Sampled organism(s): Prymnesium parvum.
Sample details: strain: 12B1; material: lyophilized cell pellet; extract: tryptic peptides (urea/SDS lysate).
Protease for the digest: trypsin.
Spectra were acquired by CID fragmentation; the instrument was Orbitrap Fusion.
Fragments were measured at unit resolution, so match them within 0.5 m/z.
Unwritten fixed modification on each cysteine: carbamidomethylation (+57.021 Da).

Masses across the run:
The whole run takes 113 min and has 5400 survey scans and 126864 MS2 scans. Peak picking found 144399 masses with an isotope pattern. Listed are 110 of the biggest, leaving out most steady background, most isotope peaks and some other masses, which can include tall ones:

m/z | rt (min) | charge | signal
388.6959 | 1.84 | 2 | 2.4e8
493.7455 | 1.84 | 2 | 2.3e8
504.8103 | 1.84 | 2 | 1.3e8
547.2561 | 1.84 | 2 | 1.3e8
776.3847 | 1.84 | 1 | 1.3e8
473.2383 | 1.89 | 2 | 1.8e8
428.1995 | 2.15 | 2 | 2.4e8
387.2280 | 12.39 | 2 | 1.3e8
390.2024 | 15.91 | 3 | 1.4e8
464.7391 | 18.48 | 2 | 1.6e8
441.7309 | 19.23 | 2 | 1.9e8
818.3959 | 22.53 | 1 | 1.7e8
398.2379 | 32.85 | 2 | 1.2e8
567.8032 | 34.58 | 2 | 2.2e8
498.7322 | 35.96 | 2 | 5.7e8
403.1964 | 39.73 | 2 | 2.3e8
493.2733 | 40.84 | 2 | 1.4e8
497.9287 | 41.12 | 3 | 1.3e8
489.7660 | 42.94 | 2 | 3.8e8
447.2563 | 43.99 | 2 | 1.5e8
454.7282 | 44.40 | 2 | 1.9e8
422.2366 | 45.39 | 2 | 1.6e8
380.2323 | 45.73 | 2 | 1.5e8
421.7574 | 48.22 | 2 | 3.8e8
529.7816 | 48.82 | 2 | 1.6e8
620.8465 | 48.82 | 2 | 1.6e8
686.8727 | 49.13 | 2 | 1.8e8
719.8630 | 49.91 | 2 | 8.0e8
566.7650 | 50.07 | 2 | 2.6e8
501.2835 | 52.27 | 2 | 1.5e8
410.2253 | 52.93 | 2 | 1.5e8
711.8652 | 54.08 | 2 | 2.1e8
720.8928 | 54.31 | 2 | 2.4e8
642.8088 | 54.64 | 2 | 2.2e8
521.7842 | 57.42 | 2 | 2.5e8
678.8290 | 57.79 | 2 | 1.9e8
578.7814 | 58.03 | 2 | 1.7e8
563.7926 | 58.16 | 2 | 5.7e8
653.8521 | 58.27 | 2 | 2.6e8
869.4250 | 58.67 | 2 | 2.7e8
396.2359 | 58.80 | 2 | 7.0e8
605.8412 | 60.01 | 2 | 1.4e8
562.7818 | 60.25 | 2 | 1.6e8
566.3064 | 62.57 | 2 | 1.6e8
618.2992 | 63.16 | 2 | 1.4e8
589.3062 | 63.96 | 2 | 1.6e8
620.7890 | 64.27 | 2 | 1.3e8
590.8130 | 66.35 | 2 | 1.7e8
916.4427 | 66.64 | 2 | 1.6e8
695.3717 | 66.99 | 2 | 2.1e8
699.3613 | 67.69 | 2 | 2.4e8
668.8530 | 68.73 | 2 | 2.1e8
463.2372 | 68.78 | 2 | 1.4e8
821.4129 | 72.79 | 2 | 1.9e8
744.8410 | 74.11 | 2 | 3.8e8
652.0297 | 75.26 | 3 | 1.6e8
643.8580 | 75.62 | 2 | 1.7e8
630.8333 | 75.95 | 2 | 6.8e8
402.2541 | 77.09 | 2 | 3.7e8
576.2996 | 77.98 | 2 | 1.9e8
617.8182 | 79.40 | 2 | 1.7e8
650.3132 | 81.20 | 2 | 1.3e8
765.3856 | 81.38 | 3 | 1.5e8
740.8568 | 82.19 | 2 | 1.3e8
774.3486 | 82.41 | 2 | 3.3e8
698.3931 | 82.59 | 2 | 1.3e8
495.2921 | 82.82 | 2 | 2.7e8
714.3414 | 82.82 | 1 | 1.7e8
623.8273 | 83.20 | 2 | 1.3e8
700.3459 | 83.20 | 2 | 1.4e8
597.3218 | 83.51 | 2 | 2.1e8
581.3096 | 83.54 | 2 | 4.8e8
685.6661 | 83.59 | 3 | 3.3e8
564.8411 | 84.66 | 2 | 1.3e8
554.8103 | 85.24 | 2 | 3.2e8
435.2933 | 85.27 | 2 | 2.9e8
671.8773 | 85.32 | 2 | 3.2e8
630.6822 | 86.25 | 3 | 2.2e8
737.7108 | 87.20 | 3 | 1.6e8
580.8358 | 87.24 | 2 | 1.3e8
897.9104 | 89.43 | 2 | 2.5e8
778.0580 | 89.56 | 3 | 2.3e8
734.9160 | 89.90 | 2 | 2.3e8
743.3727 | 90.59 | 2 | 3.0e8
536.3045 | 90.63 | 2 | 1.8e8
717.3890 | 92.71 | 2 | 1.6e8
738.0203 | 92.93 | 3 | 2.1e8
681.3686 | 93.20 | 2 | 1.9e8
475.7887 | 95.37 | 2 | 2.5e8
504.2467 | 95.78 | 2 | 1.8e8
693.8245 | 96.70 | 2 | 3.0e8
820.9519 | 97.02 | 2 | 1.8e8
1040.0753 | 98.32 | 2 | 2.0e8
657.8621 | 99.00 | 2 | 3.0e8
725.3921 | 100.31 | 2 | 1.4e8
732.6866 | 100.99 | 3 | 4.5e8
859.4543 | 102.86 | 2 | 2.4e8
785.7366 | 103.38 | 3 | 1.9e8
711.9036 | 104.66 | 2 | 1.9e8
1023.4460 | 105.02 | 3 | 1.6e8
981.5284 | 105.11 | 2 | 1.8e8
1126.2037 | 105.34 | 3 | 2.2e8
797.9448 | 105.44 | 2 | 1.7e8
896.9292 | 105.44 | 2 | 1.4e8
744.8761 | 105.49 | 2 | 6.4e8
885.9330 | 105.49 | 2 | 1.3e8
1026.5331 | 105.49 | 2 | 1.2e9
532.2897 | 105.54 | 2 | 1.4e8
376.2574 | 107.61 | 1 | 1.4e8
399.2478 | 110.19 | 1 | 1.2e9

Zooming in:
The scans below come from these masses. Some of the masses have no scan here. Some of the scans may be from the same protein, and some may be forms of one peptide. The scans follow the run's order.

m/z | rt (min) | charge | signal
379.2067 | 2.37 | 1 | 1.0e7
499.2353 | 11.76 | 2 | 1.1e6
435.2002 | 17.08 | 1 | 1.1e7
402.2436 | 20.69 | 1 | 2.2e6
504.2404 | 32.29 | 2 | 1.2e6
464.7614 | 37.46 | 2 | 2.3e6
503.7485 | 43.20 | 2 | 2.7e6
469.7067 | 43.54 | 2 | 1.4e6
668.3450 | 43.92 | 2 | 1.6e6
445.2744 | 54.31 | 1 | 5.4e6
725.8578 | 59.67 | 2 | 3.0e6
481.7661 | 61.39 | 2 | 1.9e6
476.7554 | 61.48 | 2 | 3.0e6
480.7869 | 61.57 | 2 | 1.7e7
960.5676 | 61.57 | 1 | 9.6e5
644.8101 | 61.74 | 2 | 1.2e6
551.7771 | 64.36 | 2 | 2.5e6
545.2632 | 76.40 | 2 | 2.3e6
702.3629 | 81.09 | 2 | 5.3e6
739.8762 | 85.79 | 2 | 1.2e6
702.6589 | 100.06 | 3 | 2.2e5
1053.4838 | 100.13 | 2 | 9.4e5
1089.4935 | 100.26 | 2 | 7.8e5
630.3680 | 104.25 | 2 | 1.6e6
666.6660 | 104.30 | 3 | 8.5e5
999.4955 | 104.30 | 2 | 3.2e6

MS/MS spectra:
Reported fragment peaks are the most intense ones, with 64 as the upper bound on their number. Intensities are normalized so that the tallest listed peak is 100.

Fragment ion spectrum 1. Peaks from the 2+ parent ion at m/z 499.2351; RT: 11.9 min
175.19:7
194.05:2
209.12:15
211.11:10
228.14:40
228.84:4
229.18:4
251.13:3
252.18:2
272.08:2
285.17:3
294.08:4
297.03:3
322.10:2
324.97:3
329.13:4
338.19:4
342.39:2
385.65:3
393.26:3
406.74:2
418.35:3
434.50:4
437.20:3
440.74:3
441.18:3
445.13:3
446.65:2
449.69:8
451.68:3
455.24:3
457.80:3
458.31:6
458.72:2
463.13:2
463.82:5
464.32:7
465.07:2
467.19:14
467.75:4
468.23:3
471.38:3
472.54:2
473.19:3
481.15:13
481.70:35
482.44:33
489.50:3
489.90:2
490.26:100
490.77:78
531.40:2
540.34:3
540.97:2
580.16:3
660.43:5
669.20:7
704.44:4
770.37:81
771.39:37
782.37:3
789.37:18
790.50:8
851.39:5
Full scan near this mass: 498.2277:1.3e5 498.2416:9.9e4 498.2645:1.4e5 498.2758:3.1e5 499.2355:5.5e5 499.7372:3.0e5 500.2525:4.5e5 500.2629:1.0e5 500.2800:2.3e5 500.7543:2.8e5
Candidate sequences:
* VQTEM[Oxidation]VM[Oxidation]K - secure, 99%
Protein: V-type proton ATPase proteolipid subunit (AB1Y20_011020, A0AB34INF1)
Peak labels:
294.08  y2
393.26  y3
540.34  y4
770.37  y6
228.14  b2
329.13  b3
458.31  b4
704.44  b6
851.39  b7
211.11  b2-NH3
441.18  b4-NH3
490.26  p-H2O++
771.39  y6 M+1

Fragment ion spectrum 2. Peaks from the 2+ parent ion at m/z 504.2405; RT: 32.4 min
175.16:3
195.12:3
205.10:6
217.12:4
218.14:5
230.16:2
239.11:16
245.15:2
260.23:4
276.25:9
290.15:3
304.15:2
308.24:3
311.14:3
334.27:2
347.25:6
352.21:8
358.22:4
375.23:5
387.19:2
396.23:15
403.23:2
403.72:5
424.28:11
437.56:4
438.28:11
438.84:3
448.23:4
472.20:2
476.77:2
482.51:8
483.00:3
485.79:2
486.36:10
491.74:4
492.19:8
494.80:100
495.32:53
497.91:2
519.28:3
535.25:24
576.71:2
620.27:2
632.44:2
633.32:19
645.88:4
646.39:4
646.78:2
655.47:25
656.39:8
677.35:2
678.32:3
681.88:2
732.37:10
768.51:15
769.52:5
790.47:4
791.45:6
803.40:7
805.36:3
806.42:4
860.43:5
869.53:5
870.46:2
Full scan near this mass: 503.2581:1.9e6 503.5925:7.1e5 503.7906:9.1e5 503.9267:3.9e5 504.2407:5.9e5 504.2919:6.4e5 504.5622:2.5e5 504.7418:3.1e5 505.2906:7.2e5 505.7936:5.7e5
Candidate sequences:
* FGAVNADDAK - secure, 99%
Protein: Thioredoxin domain-containing protein (AB1Y20_009091, A0AB34K0E3)
Peak labels:
218.14  y2
448.23  y4
519.28  y5
633.32  y6
732.37  y7
803.40  y8
860.43  y9
205.10  b2
276.25  b3
375.23  b4
790.47  b8
472.20  b5-NH3
347.25  a4
494.80  p-H2O++

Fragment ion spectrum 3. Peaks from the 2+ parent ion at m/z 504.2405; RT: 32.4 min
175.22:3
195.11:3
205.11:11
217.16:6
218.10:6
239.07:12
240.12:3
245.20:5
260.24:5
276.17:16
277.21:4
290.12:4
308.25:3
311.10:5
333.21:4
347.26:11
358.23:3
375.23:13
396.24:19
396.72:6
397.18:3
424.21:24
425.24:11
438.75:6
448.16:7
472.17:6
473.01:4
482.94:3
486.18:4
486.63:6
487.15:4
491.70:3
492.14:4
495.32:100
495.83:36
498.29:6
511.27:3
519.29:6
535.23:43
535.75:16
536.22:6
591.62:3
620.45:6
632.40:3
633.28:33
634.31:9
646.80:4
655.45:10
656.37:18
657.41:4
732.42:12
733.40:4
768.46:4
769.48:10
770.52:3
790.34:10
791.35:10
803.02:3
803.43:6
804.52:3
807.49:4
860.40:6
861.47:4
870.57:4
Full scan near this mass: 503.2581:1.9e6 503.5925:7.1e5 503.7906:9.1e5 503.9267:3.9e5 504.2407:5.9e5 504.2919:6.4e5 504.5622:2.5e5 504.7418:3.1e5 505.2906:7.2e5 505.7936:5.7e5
The same precursor as scan 2 and at about the same time. Shared peaks include scan 2's b8, y2, y4, y5, y6, y7, y8 and y9.
Candidate sequences:
* FGAVNADDAK - secure, 99%
Protein: Thioredoxin domain-containing protein (AB1Y20_009091, A0AB34K0E3)
Peak labels:
218.10  y2
333.21  y3
448.16  y4
519.29  y5
633.28  y6
732.42  y7
803.43  y8
860.40  y9
205.11  b2
276.17  b3
375.23  b4
790.34  b8
472.17  b5-NH3
347.26  a4
495.32  p-H2O++
634.31  y6 M+1
733.40  y7 M+1
804.52  y8 M+1

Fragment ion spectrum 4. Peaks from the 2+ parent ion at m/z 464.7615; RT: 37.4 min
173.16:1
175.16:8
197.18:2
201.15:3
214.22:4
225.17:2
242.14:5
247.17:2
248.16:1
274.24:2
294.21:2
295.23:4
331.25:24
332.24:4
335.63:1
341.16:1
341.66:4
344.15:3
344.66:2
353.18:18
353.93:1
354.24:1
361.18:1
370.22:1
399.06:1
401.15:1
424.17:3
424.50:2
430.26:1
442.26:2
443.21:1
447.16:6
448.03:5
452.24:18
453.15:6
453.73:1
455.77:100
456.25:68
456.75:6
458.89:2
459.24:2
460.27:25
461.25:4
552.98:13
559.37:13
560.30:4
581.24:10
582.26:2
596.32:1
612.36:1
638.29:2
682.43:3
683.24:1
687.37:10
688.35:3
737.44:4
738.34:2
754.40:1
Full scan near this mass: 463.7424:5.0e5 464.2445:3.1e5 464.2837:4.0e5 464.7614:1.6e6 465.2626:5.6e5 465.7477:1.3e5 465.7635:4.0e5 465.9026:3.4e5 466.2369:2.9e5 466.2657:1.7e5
Candidate sequences:
* QIQVEGVR - secure, 99%
Protein: Eukaryotic translation initiation factor 3 subunit C (AB1Y20_020245, A0AB34JWN6)
Peak labels:
175.16  y1
331.25  y3
460.27  y4
559.37  y5
687.37  y6
242.14  b2
225.17  b2-NH3
353.18  b3-NH3
452.24  b4-NH3
581.24  b5-NH3
638.29  b6-NH3
737.44  b7-NH3
214.22  a2
455.77  p-H2O++
453.15  b4-NH3 M+1
461.25  y4 M+1
560.30  y5 M+1
582.26  b5-NH3 M+1
688.35  y6 M+1
738.34  b7-NH3 M+1

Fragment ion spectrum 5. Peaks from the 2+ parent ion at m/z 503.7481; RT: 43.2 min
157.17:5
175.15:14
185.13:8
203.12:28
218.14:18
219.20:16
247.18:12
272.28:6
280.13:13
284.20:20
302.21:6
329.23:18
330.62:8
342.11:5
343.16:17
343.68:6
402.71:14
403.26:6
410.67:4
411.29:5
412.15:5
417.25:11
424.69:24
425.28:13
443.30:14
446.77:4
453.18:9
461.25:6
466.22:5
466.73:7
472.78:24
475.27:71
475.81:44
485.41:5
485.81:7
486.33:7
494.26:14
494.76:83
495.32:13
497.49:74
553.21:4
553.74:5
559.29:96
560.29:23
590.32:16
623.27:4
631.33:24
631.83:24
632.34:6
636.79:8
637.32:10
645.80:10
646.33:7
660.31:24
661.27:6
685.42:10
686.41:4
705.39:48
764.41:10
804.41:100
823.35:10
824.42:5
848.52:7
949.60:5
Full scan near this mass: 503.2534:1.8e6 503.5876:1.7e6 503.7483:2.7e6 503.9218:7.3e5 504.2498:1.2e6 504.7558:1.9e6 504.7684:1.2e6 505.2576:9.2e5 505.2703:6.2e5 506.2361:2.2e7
Candidate sequences:
* TTVDFNGPR - secure, 99%
Protein: Thioredoxin domain-containing protein (AB1Y20_009091, A0AB34K0E3)
Peak labels:
272.28  y2
329.23  y3
443.30  y4
590.32  y5
705.39  y6
804.41  y7
402.71  y7++
453.18  y8++
203.12  b2
302.21  b3
417.25  b4
157.17  y1-H2O
425.28  y4-H2O
185.13  b2-H2O
284.20  b3-H2O
660.31  b6-H2O
175.15  y1 or a2
494.76  p-H2O++

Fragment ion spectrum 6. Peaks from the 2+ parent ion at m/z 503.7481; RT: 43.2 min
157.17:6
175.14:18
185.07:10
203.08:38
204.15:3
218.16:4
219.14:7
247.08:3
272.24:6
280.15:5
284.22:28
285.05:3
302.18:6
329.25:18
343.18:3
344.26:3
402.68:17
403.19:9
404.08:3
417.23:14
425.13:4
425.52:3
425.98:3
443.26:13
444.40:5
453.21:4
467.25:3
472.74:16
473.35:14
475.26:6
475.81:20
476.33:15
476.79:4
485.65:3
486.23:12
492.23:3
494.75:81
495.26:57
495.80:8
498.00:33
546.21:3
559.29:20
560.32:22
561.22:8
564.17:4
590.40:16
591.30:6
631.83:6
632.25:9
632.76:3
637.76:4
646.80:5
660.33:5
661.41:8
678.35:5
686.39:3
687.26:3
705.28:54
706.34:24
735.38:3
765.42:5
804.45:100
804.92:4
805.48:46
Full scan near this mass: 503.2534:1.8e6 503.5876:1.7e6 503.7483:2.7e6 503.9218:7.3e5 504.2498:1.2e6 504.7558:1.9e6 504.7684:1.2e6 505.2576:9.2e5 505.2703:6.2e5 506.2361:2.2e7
Same precursor as scan 5 and at about the same time. Recurring here: scan 5's y2, y3, y4, y5, y6, y7, y7++ and y8++.
Candidate sequences:
* TTVDFNGPR - secure, 99%
Protein: Thioredoxin domain-containing protein (AB1Y20_009091, A0AB34K0E3)
Peak labels:
272.24  y2
329.25  y3
443.26  y4
590.40  y5
705.28  y6
804.45  y7
402.68  y7++
453.21  y8++
203.08  b2
302.18  b3
417.23  b4
678.35  b6
735.38  b7
157.17  y1-H2O
185.07  b2-H2O
284.22  b3-H2O
546.21  b5-H2O
660.33  b6-H2O
175.14  y1 or a2
494.75  p-H2O++
444.40  y4 M+1
591.30  y5 M+1
706.34  y6 M+1

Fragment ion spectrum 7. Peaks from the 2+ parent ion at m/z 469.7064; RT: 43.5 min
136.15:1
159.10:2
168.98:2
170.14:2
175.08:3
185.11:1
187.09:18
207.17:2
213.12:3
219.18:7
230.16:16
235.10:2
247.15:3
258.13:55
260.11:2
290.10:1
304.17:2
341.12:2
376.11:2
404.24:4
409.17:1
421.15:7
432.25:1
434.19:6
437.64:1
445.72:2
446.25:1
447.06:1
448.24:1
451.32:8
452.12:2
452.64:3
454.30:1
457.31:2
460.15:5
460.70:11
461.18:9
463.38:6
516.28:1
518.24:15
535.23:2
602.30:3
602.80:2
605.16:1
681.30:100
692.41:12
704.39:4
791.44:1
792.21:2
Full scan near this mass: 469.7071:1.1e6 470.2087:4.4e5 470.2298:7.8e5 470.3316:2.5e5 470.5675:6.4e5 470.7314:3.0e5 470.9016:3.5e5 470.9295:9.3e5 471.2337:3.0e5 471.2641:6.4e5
Candidate sequences:
* AWYNNDR - secure, 99%
Protein: Eukaryotic translation initiation factor 3 subunit C (AB1Y20_020245, A0AB34JWN6)
Peak labels:
175.08  y1
404.24  y3
518.24  y4
681.30  y5
341.12  y5++
434.19  y6++
258.13  b2
421.15  b3
230.16  a2
460.70  p-H2O++
159.10  imm W

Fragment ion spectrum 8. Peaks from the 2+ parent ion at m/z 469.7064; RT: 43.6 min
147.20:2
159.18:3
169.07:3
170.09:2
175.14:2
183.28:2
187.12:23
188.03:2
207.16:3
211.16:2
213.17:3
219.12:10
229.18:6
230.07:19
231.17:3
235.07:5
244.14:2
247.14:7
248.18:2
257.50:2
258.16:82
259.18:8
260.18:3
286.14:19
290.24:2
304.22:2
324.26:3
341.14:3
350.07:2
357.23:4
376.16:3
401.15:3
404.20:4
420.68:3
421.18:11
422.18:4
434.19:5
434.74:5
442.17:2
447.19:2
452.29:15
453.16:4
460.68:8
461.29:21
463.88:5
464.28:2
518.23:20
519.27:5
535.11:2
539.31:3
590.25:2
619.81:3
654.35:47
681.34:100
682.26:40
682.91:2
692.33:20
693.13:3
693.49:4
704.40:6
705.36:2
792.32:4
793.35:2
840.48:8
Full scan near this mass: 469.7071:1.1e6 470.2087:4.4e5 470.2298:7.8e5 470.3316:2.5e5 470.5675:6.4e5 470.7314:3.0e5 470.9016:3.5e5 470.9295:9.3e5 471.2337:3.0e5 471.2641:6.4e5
Same precursor as scan 7 and at about the same time. Shared peaks include scan 7's b2, b3, y1, y3, y4 and y5.
Candidate sequences:
* AWYNNDR - secure, 99%
Protein: Eukaryotic translation initiation factor 3 subunit C (AB1Y20_020245, A0AB34JWN6)
Peak labels:
175.14  y1
290.24  y2
404.20  y3
518.23  y4
681.34  y5
258.16  b2
421.18  b3
535.11  b4
230.07  a2
159.18  imm W
422.18  b3 M+1
519.27  y4 M+1
682.26  y5 M+1

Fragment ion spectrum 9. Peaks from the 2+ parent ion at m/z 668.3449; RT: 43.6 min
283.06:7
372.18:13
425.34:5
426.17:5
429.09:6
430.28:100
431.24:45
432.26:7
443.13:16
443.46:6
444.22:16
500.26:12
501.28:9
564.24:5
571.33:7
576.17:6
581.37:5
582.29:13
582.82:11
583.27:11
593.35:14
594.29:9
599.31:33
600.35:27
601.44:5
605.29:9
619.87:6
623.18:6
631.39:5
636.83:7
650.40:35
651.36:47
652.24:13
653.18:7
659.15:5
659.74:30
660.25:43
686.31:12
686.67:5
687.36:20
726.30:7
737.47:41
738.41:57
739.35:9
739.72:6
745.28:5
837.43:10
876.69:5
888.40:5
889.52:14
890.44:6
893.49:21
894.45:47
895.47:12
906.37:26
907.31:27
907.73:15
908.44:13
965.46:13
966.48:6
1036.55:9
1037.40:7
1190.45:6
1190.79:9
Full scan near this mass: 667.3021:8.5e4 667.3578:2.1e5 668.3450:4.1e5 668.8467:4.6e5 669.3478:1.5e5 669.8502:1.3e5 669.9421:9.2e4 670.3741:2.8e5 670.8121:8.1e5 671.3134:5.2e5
Candidate sequences:
* ATQAAGVSGYPSVK - secure, 99%
Protein: Thioredoxin domain-containing protein (AB1Y20_009091, A0AB34K0E3)
Peak labels:
430.28  y4
593.35  y5
650.40  y6
737.47  y7
893.49  y9
372.18  b4
443.13  b5
500.26  b6
599.31  b7
686.31  b8
906.37  b10
283.06  b3-H2O
425.34  b5-H2O
426.17  b5-NH3
581.37  b7-H2O
726.30  b9-NH3
888.40  b10-H2O
571.33  a7
582.29  b7-NH3 or y12++
660.25  p-NH3++

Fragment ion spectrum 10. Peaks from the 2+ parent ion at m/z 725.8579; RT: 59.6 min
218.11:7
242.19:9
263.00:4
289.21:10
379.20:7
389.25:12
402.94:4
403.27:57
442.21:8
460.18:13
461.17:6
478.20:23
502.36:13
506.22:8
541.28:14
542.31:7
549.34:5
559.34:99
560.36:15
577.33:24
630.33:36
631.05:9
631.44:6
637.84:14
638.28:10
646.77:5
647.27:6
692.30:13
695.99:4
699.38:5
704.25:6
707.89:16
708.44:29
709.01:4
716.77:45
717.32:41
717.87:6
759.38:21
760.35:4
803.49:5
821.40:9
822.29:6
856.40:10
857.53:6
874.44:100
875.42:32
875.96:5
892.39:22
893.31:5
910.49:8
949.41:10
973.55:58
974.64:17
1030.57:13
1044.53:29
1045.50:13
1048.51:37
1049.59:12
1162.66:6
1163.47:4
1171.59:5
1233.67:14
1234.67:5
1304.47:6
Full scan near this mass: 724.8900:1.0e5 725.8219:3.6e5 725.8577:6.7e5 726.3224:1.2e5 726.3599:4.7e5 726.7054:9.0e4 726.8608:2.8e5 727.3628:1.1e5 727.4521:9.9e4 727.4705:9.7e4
Candidate sequences:
* ASTFAVDEAGVNAAK - secure, 99%
Protein: Thioredoxin domain-containing protein (AB1Y20_009091, A0AB34K0E3)
Peak labels:
218.11  y2
289.21  y3
403.27  y4
502.36  y5
559.34  y6
630.33  y7
759.38  y8
874.44  y9
973.55  y10
1044.53  y11
646.77  y13++
478.20  b5
577.33  b6
692.30  b7
821.40  b8
892.39  b9
949.41  b10
1048.51  b11
1162.66  b12
1233.67  b13
541.28  y6-H2O
856.40  y9-H2O
637.84  y13-H2O++
242.19  b3-H2O
389.25  b4-H2O
460.18  b5-H2O
803.49  b8-H2O
1030.57  b11-H2O
379.20  a4
549.34  a6
716.77  p-H2O++
560.36  y6 M+1
760.35  y8 M+1
822.29  b8 M+1
857.53  y9-H2O M+1
875.42  y9 M+1
893.31  b9 M+1
974.64  y10 M+1
1045.50  y11 M+1
1049.59  b11 M+1
1163.47  b12 M+1
1234.67  b13 M+1

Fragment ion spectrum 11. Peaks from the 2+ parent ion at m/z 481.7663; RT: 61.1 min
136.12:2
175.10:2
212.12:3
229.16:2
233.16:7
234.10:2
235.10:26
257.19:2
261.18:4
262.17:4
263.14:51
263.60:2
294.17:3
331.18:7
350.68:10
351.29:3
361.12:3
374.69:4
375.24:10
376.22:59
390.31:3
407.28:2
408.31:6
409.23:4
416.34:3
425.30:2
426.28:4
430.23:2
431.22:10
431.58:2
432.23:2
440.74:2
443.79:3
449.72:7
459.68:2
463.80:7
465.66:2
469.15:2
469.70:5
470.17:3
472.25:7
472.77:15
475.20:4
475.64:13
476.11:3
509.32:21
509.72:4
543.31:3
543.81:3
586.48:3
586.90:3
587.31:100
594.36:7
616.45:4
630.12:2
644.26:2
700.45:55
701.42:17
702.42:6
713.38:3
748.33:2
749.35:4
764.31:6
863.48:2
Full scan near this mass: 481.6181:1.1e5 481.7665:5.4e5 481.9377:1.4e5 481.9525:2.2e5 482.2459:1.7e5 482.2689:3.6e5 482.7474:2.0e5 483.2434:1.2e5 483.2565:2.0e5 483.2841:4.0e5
Candidate sequences:
* VYLPEVSR - probable, 90%
Protein: Thioredoxin domain-containing protein (AB1Y20_009091, A0AB34K0E3)
Peak labels:
175.10  y1
262.17  y2
361.12  y3
587.31  y5
294.17  y5++
700.45  y6
350.68  y6++
863.48  y7
263.14  b2
376.22  b3
701.42  b6
472.25  y4-H2O
235.10  a2
472.77  p-H2O++
136.12  imm Y
702.42  b6 M+1

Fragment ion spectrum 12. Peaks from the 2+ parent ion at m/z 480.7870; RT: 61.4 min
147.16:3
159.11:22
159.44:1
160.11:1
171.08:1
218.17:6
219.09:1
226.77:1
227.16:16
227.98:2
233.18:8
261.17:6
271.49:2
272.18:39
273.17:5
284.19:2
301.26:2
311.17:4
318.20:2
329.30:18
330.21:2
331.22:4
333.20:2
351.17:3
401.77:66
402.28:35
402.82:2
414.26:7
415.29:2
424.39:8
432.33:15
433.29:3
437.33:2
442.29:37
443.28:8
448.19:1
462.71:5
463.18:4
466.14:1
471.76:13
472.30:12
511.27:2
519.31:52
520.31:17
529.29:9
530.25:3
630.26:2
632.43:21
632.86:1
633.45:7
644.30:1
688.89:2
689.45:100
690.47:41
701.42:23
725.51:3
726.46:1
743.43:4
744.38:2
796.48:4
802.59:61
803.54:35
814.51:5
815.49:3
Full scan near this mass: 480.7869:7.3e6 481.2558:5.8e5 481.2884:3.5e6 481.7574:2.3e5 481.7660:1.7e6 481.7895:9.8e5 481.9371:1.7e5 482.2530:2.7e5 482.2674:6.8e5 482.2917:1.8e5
Candidate sequences:
* SALGLSTIAK - secure, 99%
Protein: V-type proton ATPase proteolipid subunit (AB1Y20_011020, A0AB34INF1)
Peak labels:
147.16  y1
218.17  y2
331.22  y3
432.33  y4
519.31  y5
632.43  y6
689.45  y7
802.59  y8
401.77  y8++
159.11  b2
272.18  b3
329.30  b4
442.29  b5
529.29  b6
743.43  b8
814.51  b9
311.17  b4-H2O
424.39  b5-H2O
725.51  b8-H2O
796.48  b9-H2O
301.26  a4
471.76  p-H2O++
433.29  y4 M+1
443.28  b5 M+1
520.31  y5 M+1
530.25  b6 M+1
690.47  y7 M+1
726.46  b8-H2O M+1
744.38  b8 M+1
803.54  y8 M+1
815.49  b9 M+1

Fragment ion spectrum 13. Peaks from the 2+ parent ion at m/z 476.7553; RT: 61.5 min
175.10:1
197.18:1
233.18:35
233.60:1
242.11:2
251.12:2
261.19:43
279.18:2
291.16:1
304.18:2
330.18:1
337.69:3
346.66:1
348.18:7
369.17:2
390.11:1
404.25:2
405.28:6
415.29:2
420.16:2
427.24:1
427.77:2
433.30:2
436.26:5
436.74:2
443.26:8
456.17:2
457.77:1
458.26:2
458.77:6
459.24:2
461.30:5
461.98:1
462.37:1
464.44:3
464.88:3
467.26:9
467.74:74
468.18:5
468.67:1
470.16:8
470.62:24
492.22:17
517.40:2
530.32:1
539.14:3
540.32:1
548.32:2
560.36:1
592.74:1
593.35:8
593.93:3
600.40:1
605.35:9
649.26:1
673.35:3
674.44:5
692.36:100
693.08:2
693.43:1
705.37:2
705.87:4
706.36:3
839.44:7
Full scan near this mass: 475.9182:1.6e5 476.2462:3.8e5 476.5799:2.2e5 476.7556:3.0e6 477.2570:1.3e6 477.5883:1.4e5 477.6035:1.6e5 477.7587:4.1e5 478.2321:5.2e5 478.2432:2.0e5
Candidate sequences:
* IFSLSTER - secure, 99%
Protein: Eukaryotic translation initiation factor 3 subunit C (AB1Y20_020245, A0AB34JWN6)
Peak labels:
405.28  y3
492.22  y4
605.35  y5
692.36  y6
839.44  y7
261.19  b2
348.18  b3
461.30  b4
548.32  b5
674.44  y6-H2O
443.26  b4-H2O
233.18  a2
467.74  p-H2O++

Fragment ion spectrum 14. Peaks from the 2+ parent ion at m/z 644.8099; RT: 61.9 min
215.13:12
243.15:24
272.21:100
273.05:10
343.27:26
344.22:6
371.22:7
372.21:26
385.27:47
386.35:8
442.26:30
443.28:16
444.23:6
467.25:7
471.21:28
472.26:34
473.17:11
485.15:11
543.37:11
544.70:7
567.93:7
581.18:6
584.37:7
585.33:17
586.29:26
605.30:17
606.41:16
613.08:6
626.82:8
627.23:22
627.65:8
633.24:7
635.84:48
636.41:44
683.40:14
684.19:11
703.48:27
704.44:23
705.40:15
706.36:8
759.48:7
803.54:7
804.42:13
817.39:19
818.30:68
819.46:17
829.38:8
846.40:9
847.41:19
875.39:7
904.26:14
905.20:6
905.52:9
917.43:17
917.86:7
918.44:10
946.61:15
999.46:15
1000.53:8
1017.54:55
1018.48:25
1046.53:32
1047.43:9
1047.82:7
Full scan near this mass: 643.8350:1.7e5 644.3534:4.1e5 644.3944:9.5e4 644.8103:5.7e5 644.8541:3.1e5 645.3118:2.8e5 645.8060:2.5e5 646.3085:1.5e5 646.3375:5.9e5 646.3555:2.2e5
Candidate sequences:
* LEEVDCASLPR - secure, 99%
Protein: Thioredoxin domain-containing protein (AB1Y20_009091, A0AB34K0E3)
Peak labels:
272.21  y2
385.27  y3
472.26  y4
543.37  y5
703.48  y6
818.30  y7
917.43  y8
1046.53  y9
243.15  b2
372.21  b3
471.21  b4
586.29  b5
817.39  b7
904.26  b8
1017.54  b9
999.46  b9-H2O
215.13  a2
635.84  p-H2O++
386.35  y3 M+1
473.17  y4 M+1
819.46  y7 M+1
905.20  b8 M+1
1000.53  b9-H2O M+1
1018.48  b9 M+1
1047.43  y9 M+1

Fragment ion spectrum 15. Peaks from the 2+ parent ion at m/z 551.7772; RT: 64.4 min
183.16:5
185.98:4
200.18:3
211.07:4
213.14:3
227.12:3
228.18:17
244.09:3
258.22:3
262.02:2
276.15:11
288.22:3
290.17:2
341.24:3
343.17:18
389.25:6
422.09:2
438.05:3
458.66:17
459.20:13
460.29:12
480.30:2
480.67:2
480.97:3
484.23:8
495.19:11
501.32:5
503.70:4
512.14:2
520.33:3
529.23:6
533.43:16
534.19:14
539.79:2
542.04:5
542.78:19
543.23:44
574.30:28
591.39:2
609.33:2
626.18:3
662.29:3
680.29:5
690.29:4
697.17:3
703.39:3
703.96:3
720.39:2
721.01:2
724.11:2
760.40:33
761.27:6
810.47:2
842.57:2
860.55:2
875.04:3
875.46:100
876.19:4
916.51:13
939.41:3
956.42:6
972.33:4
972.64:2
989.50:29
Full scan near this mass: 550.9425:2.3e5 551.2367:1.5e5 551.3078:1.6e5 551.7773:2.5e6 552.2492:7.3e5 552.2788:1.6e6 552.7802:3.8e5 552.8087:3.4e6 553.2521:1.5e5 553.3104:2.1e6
Candidate sequences:
* INDWNALEK - secure, 99%
Protein: Eukaryotic translation initiation factor 3 subunit C (AB1Y20_020245, A0AB34JWN6)
Peak labels:
276.15  y2
389.25  y3
460.29  y4
574.30  y5
760.40  y6
875.46  y7
989.50  y8
495.19  y8++
228.18  b2
343.17  b3
529.23  b4
956.42  b8
258.22  y2-H2O
211.07  b2-NH3
512.14  b4-NH3
626.18  b5-NH3
810.47  b7-NH3
939.41  b8-NH3
200.18  a2
543.23  p-H2O++
761.27  y6 M+1

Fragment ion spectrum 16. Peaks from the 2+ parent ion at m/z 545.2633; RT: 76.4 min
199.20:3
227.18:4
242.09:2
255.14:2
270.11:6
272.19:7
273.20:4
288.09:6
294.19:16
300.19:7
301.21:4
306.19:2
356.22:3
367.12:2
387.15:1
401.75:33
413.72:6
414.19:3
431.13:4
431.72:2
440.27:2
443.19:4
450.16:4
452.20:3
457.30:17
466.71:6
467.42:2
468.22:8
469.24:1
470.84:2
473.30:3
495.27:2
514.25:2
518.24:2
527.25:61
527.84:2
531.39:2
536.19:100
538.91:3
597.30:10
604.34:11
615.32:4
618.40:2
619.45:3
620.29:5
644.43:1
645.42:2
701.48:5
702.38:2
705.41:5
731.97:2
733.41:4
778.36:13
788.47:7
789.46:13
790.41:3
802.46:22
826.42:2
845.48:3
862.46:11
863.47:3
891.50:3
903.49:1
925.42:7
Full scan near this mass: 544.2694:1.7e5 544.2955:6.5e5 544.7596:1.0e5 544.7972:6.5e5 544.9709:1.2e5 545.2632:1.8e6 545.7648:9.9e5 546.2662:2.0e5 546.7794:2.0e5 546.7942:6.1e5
Candidate sequences:
* EGTPTFYFK - secure, 98%
Protein: Eukaryotic translation initiation factor 3 subunit C (AB1Y20_020245, A0AB34JWN6)
Peak labels:
294.19  y2
457.30  y3
604.34  y4
705.41  y5
802.46  y6
401.75  y6++
288.09  b3
440.27  y3-NH3
270.11  b3-H2O
468.22  b5-H2O
615.32  b6-H2O
778.36  b7-H2O
925.42  b8-H2O
536.19  p-H2O++
469.24  b5-H2O M+1

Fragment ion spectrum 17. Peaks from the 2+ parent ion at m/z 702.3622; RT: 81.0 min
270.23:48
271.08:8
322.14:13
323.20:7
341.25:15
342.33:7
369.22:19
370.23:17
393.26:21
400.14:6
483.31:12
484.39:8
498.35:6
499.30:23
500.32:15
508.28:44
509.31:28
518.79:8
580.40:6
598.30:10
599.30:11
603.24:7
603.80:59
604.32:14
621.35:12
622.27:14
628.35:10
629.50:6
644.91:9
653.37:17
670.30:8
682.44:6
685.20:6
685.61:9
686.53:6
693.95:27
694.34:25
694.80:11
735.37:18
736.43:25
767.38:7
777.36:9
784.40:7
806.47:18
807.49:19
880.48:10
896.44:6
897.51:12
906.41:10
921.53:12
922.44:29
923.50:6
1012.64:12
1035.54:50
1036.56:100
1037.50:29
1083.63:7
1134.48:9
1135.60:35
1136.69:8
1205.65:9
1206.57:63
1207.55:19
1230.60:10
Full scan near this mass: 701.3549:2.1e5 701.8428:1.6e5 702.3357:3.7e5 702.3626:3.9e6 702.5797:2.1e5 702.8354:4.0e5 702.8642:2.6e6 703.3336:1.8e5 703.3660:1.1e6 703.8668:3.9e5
Candidate sequences:
* VVAVNDANLDAFR - secure, 99%
Protein: Thioredoxin domain-containing protein (AB1Y20_009091, A0AB34K0E3)
Peak labels:
322.14  y2
393.26  y3
508.28  y4
621.35  y5
735.37  y6
806.47  y7
921.53  y8
1035.54  y9
1134.48  y10
1205.65  y11
603.80  y11++
270.23  b3
369.22  b4
483.31  b5
598.30  b6
896.44  b9
604.32  y5-NH3
580.40  b6-H2O
341.25  a4

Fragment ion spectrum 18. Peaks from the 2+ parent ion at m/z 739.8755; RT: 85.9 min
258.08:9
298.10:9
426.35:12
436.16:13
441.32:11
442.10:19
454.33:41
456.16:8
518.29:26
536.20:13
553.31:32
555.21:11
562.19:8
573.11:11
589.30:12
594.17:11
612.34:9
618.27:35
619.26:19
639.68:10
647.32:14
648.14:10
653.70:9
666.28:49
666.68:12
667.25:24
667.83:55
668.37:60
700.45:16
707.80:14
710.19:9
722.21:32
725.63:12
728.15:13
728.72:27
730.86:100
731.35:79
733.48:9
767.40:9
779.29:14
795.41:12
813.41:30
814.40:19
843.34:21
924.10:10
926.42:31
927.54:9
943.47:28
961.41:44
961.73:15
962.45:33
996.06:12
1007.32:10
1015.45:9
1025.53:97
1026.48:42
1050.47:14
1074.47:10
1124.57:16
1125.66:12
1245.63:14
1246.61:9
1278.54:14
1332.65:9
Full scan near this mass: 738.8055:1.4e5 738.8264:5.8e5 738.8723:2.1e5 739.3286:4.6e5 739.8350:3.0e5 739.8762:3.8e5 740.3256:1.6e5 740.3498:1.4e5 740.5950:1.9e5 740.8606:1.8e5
Candidate sequences:
* GSPLVVM[Oxidation]LPYGDSK - secure, 99%
Protein: Thioredoxin domain-containing protein (AB1Y20_009091, A0AB34K0E3)
Peak labels:
666.28  y6
779.29  y7
926.42  y8
1025.53  y9
1124.57  y10
667.83  y12++
454.33  b5
553.31  b6
700.45  b7
813.41  b8
1245.63  b12
1332.65  b13
436.16  b5-H2O
795.41  b8-H2O
426.35  a5
730.86  p-H2O++
814.40  b8 M+1
927.54  y8 M+1
1026.48  y9 M+1
1125.66  y10 M+1
1246.61  b12 M+1

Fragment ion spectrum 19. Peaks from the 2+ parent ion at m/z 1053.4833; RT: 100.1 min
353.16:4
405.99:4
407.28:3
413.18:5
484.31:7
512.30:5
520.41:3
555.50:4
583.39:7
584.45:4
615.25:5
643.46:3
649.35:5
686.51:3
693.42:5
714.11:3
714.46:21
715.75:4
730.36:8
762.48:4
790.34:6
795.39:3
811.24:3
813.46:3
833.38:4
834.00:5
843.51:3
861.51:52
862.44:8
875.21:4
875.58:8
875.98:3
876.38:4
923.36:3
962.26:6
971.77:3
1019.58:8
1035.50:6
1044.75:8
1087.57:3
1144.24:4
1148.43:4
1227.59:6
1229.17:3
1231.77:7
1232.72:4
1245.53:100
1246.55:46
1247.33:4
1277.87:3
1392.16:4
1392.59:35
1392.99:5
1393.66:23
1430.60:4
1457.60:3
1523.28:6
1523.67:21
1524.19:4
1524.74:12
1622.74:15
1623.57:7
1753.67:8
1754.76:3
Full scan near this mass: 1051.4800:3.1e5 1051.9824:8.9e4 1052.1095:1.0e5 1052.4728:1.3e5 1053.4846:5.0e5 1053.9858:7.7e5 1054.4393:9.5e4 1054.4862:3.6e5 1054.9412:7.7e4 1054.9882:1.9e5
Candidate sequences:
* APAIMVMFPEGSPEEGGQMK - secure, 99%
Protein: Thioredoxin domain-containing protein (AB1Y20_009091, A0AB34K0E3)
Peak labels:
520.41  y5
649.35  y6
875.58  y8
962.26  y9
1019.58  y10
1148.43  y11
1245.53  y12
1392.59  y13
1523.67  y14
762.48  y14++
1622.74  y15
1753.67  y16
353.16  b4
484.31  b5
583.39  b6
714.46  b7
861.51  b8
1087.57  b10
1231.77  b12
1457.60  b14
1227.59  y12-H2O
843.51  b8-H2O
555.50  a6
686.51  a7
833.38  a8
1044.75  p-H2O++
862.44  b8 M+1
1232.72  b12 M+1
1246.55  y12 M+1
1623.57  y15 M+1
1754.76  y16 M+1

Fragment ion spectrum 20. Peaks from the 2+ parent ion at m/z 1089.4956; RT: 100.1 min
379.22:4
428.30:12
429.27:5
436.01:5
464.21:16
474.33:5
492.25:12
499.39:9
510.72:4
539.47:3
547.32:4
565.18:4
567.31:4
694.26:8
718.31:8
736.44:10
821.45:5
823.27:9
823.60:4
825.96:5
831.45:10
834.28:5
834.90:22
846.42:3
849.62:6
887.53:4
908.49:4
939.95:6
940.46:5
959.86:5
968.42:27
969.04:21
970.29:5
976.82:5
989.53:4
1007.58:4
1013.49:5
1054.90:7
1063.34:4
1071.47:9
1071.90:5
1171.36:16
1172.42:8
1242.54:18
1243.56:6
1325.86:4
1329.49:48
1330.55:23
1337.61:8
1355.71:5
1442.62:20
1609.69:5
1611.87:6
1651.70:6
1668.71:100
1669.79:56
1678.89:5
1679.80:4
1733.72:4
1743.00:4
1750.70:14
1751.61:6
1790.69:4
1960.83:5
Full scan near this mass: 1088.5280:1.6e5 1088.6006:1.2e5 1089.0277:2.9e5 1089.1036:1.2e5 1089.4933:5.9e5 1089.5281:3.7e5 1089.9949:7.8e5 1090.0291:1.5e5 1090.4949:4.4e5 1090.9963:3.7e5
Candidate sequences:
* ELGPLPELSASNFEEECEK - secure, 99%
Protein: Thioredoxin domain-containing protein (AB1Y20_009091, A0AB34K0E3)
Peak labels:
565.18  y4
694.26  y5
823.27  y6
1171.36  y9
1242.54  y10
1329.49  y11
1442.62  y12
1668.71  y14
834.90  y14++
939.95  y16++
968.42  y17++
736.44  b7
1007.58  b10
1355.71  b13
547.32  y4-H2O
1651.70  y14-NH3
825.96  y14-H2O++
379.22  b4-H2O
492.25  b5-H2O
718.31  b7-H2O
831.45  b8-H2O
989.53  b10-H2O
1337.61  b13-H2O
821.45  a8
908.49  a9
1172.42  y9 M+1
1243.56  y10 M+1
1330.55  y11 M+1
1669.79  y14 M+1

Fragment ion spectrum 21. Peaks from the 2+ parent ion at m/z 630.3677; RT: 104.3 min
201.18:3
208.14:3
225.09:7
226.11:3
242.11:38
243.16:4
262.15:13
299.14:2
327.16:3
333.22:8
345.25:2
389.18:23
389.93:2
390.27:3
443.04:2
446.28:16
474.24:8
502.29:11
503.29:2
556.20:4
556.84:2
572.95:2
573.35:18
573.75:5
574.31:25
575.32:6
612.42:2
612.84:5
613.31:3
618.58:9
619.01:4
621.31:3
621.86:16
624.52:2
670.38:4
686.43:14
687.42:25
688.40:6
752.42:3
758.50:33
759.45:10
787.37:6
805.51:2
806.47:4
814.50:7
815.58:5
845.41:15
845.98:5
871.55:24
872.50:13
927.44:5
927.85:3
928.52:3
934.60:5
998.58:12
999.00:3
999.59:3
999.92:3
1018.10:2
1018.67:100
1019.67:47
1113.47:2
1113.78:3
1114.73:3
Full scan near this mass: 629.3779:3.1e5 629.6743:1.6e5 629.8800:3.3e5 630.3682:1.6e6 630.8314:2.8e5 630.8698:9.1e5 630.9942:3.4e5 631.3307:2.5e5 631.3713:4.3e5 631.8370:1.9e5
Candidate sequences:
* LQFLALQLADK - secure, 99%
Protein: Eukaryotic translation initiation factor 3 subunit C (AB1Y20_020245, A0AB34JWN6)
Peak labels:
262.15  y2
333.22  y3
446.28  y4
574.31  y5
687.42  y6
758.50  y7
871.55  y8
1018.67  y9
242.11  b2
389.18  b3
502.29  b4
573.35  b5
686.43  b6
814.50  b7
927.44  b8
998.58  b9
1113.78  b10
670.38  y6-NH3
225.09  b2-NH3
474.24  a4
503.29  b4 M+1
575.32  y5 M+1
688.40  y6 M+1
759.45  y7 M+1
815.58  b7 M+1
872.50  y8 M+1
1019.67  y9 M+1

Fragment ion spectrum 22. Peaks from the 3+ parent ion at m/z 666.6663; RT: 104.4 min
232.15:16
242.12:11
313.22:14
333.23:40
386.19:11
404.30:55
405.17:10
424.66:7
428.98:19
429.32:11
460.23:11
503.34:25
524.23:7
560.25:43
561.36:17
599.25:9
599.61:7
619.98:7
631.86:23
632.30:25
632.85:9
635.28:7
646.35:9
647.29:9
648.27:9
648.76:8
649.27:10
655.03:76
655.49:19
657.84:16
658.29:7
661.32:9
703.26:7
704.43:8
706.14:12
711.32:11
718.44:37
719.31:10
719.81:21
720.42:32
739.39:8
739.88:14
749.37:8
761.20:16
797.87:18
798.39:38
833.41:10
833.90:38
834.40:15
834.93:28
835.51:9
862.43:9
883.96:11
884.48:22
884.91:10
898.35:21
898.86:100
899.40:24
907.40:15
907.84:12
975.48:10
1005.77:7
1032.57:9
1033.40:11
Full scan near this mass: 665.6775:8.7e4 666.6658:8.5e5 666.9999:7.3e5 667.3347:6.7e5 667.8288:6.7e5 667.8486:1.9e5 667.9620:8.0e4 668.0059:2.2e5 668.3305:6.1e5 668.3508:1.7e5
Candidate sequences:
* AIGAFDADTLGTFGTGVATGR - secure, 99%
Protein: Thioredoxin domain-containing protein (AB1Y20_009091, A0AB34K0E3)
Peak labels:
232.15  y2
333.23  y3
404.30  y4
503.34  y5
560.25  y6
661.32  y7
718.44  y8
907.40  y19++
242.12  b3
313.22  b4
460.23  b5
646.35  b7
862.43  b9
975.48  b10
1032.57  b11
719.81  b15++
797.87  b17++
833.90  b18++
883.96  b19++
631.86  b13-H2O++
739.39  b16-H2O++
834.40  a9 or y17-H2O++
405.17  y4 M+1
561.36  y6 M+1
719.31  y8 M+1

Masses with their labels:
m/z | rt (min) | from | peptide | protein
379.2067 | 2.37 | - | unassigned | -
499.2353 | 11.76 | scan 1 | VQTEM[Oxidation]VM[Oxidation]K | V-type proton ATPase proteolipid subunit (A0AB34INF1)
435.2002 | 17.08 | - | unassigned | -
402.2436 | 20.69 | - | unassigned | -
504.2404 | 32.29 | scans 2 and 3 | FGAVNADDAK | Thioredoxin domain-containing protein (A0AB34K0E3)
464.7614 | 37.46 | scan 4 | QIQVEGVR | Eukaryotic translation initiation factor 3 subunit C (A0AB34JWN6)
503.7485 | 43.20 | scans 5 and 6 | TTVDFNGPR | Thioredoxin domain-containing protein (A0AB34K0E3)
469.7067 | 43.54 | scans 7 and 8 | AWYNNDR | Eukaryotic translation initiation factor 3 subunit C (A0AB34JWN6)
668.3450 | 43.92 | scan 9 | ATQAAGVSGYPSVK | Thioredoxin domain-containing protein (A0AB34K0E3)
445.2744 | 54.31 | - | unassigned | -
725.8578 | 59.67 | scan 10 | ASTFAVDEAGVNAAK | Thioredoxin domain-containing protein (A0AB34K0E3)
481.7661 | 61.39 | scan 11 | VYLPEVSR | Thioredoxin domain-containing protein (A0AB34K0E3)
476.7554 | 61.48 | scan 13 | IFSLSTER | Eukaryotic translation initiation factor 3 subunit C (A0AB34JWN6)
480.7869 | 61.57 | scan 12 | SALGLSTIAK | V-type proton ATPase proteolipid subunit (A0AB34INF1)
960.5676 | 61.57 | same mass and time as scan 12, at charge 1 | SALGLSTIAK | V-type proton ATPase proteolipid subunit (A0AB34INF1)
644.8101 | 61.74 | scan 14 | LEEVDCASLPR | Thioredoxin domain-containing protein (A0AB34K0E3)
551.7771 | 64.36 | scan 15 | INDWNALEK | Eukaryotic translation initiation factor 3 subunit C (A0AB34JWN6)
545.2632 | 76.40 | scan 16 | EGTPTFYFK | Eukaryotic translation initiation factor 3 subunit C (A0AB34JWN6)
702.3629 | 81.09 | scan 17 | VVAVNDANLDAFR | Thioredoxin domain-containing protein (A0AB34K0E3)
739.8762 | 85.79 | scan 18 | GSPLVVM[Oxidation]LPYGDSK | Thioredoxin domain-containing protein (A0AB34K0E3)
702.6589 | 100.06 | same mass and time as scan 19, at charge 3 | APAIMVMFPEGSPEEGGQMK | Thioredoxin domain-containing protein (A0AB34K0E3)
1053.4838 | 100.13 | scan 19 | APAIMVMFPEGSPEEGGQMK | Thioredoxin domain-containing protein (A0AB34K0E3)
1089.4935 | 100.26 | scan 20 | ELGPLPELSASNFEEECEK | Thioredoxin domain-containing protein (A0AB34K0E3)
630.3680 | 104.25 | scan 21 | LQFLALQLADK | Eukaryotic translation initiation factor 3 subunit C (A0AB34JWN6)
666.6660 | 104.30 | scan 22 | AIGAFDADTLGTFGTGVATGR | Thioredoxin domain-containing protein (A0AB34K0E3)
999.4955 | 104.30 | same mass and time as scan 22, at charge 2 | AIGAFDADTLGTFGTGVATGR | Thioredoxin domain-containing protein (A0AB34K0E3)

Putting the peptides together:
- Scans 1 and 12: 2 peptides of V-type proton ATPase proteolipid subunit (AB1Y20_011020, A0AB34INF1). These scans cover residues 71-80 and 86-93 of its 211 residues.
- Scans 2, 3, 5, 6, 9, 10, 11, 14, 17, 18, 19, 20 and 22: 11 peptides of Thioredoxin domain-containing protein (AB1Y20_009091, A0AB34K0E3). These scans cover residues 86-95, 97-118, 128-136, 153-165, 330-343, 349-363, 449-468, 524-542, 620-640 and 652-662 of its 774 residues.
- Scans 4, 7, 8, 13, 15, 16 and 21: 6 peptides of Eukaryotic translation initiation factor 3 subunit C (AB1Y20_020245, A0AB34JWN6). These scans cover residues 86-94, 113-121, 561-568, 785-792, 856-866 and 923-929 of its 985 residues.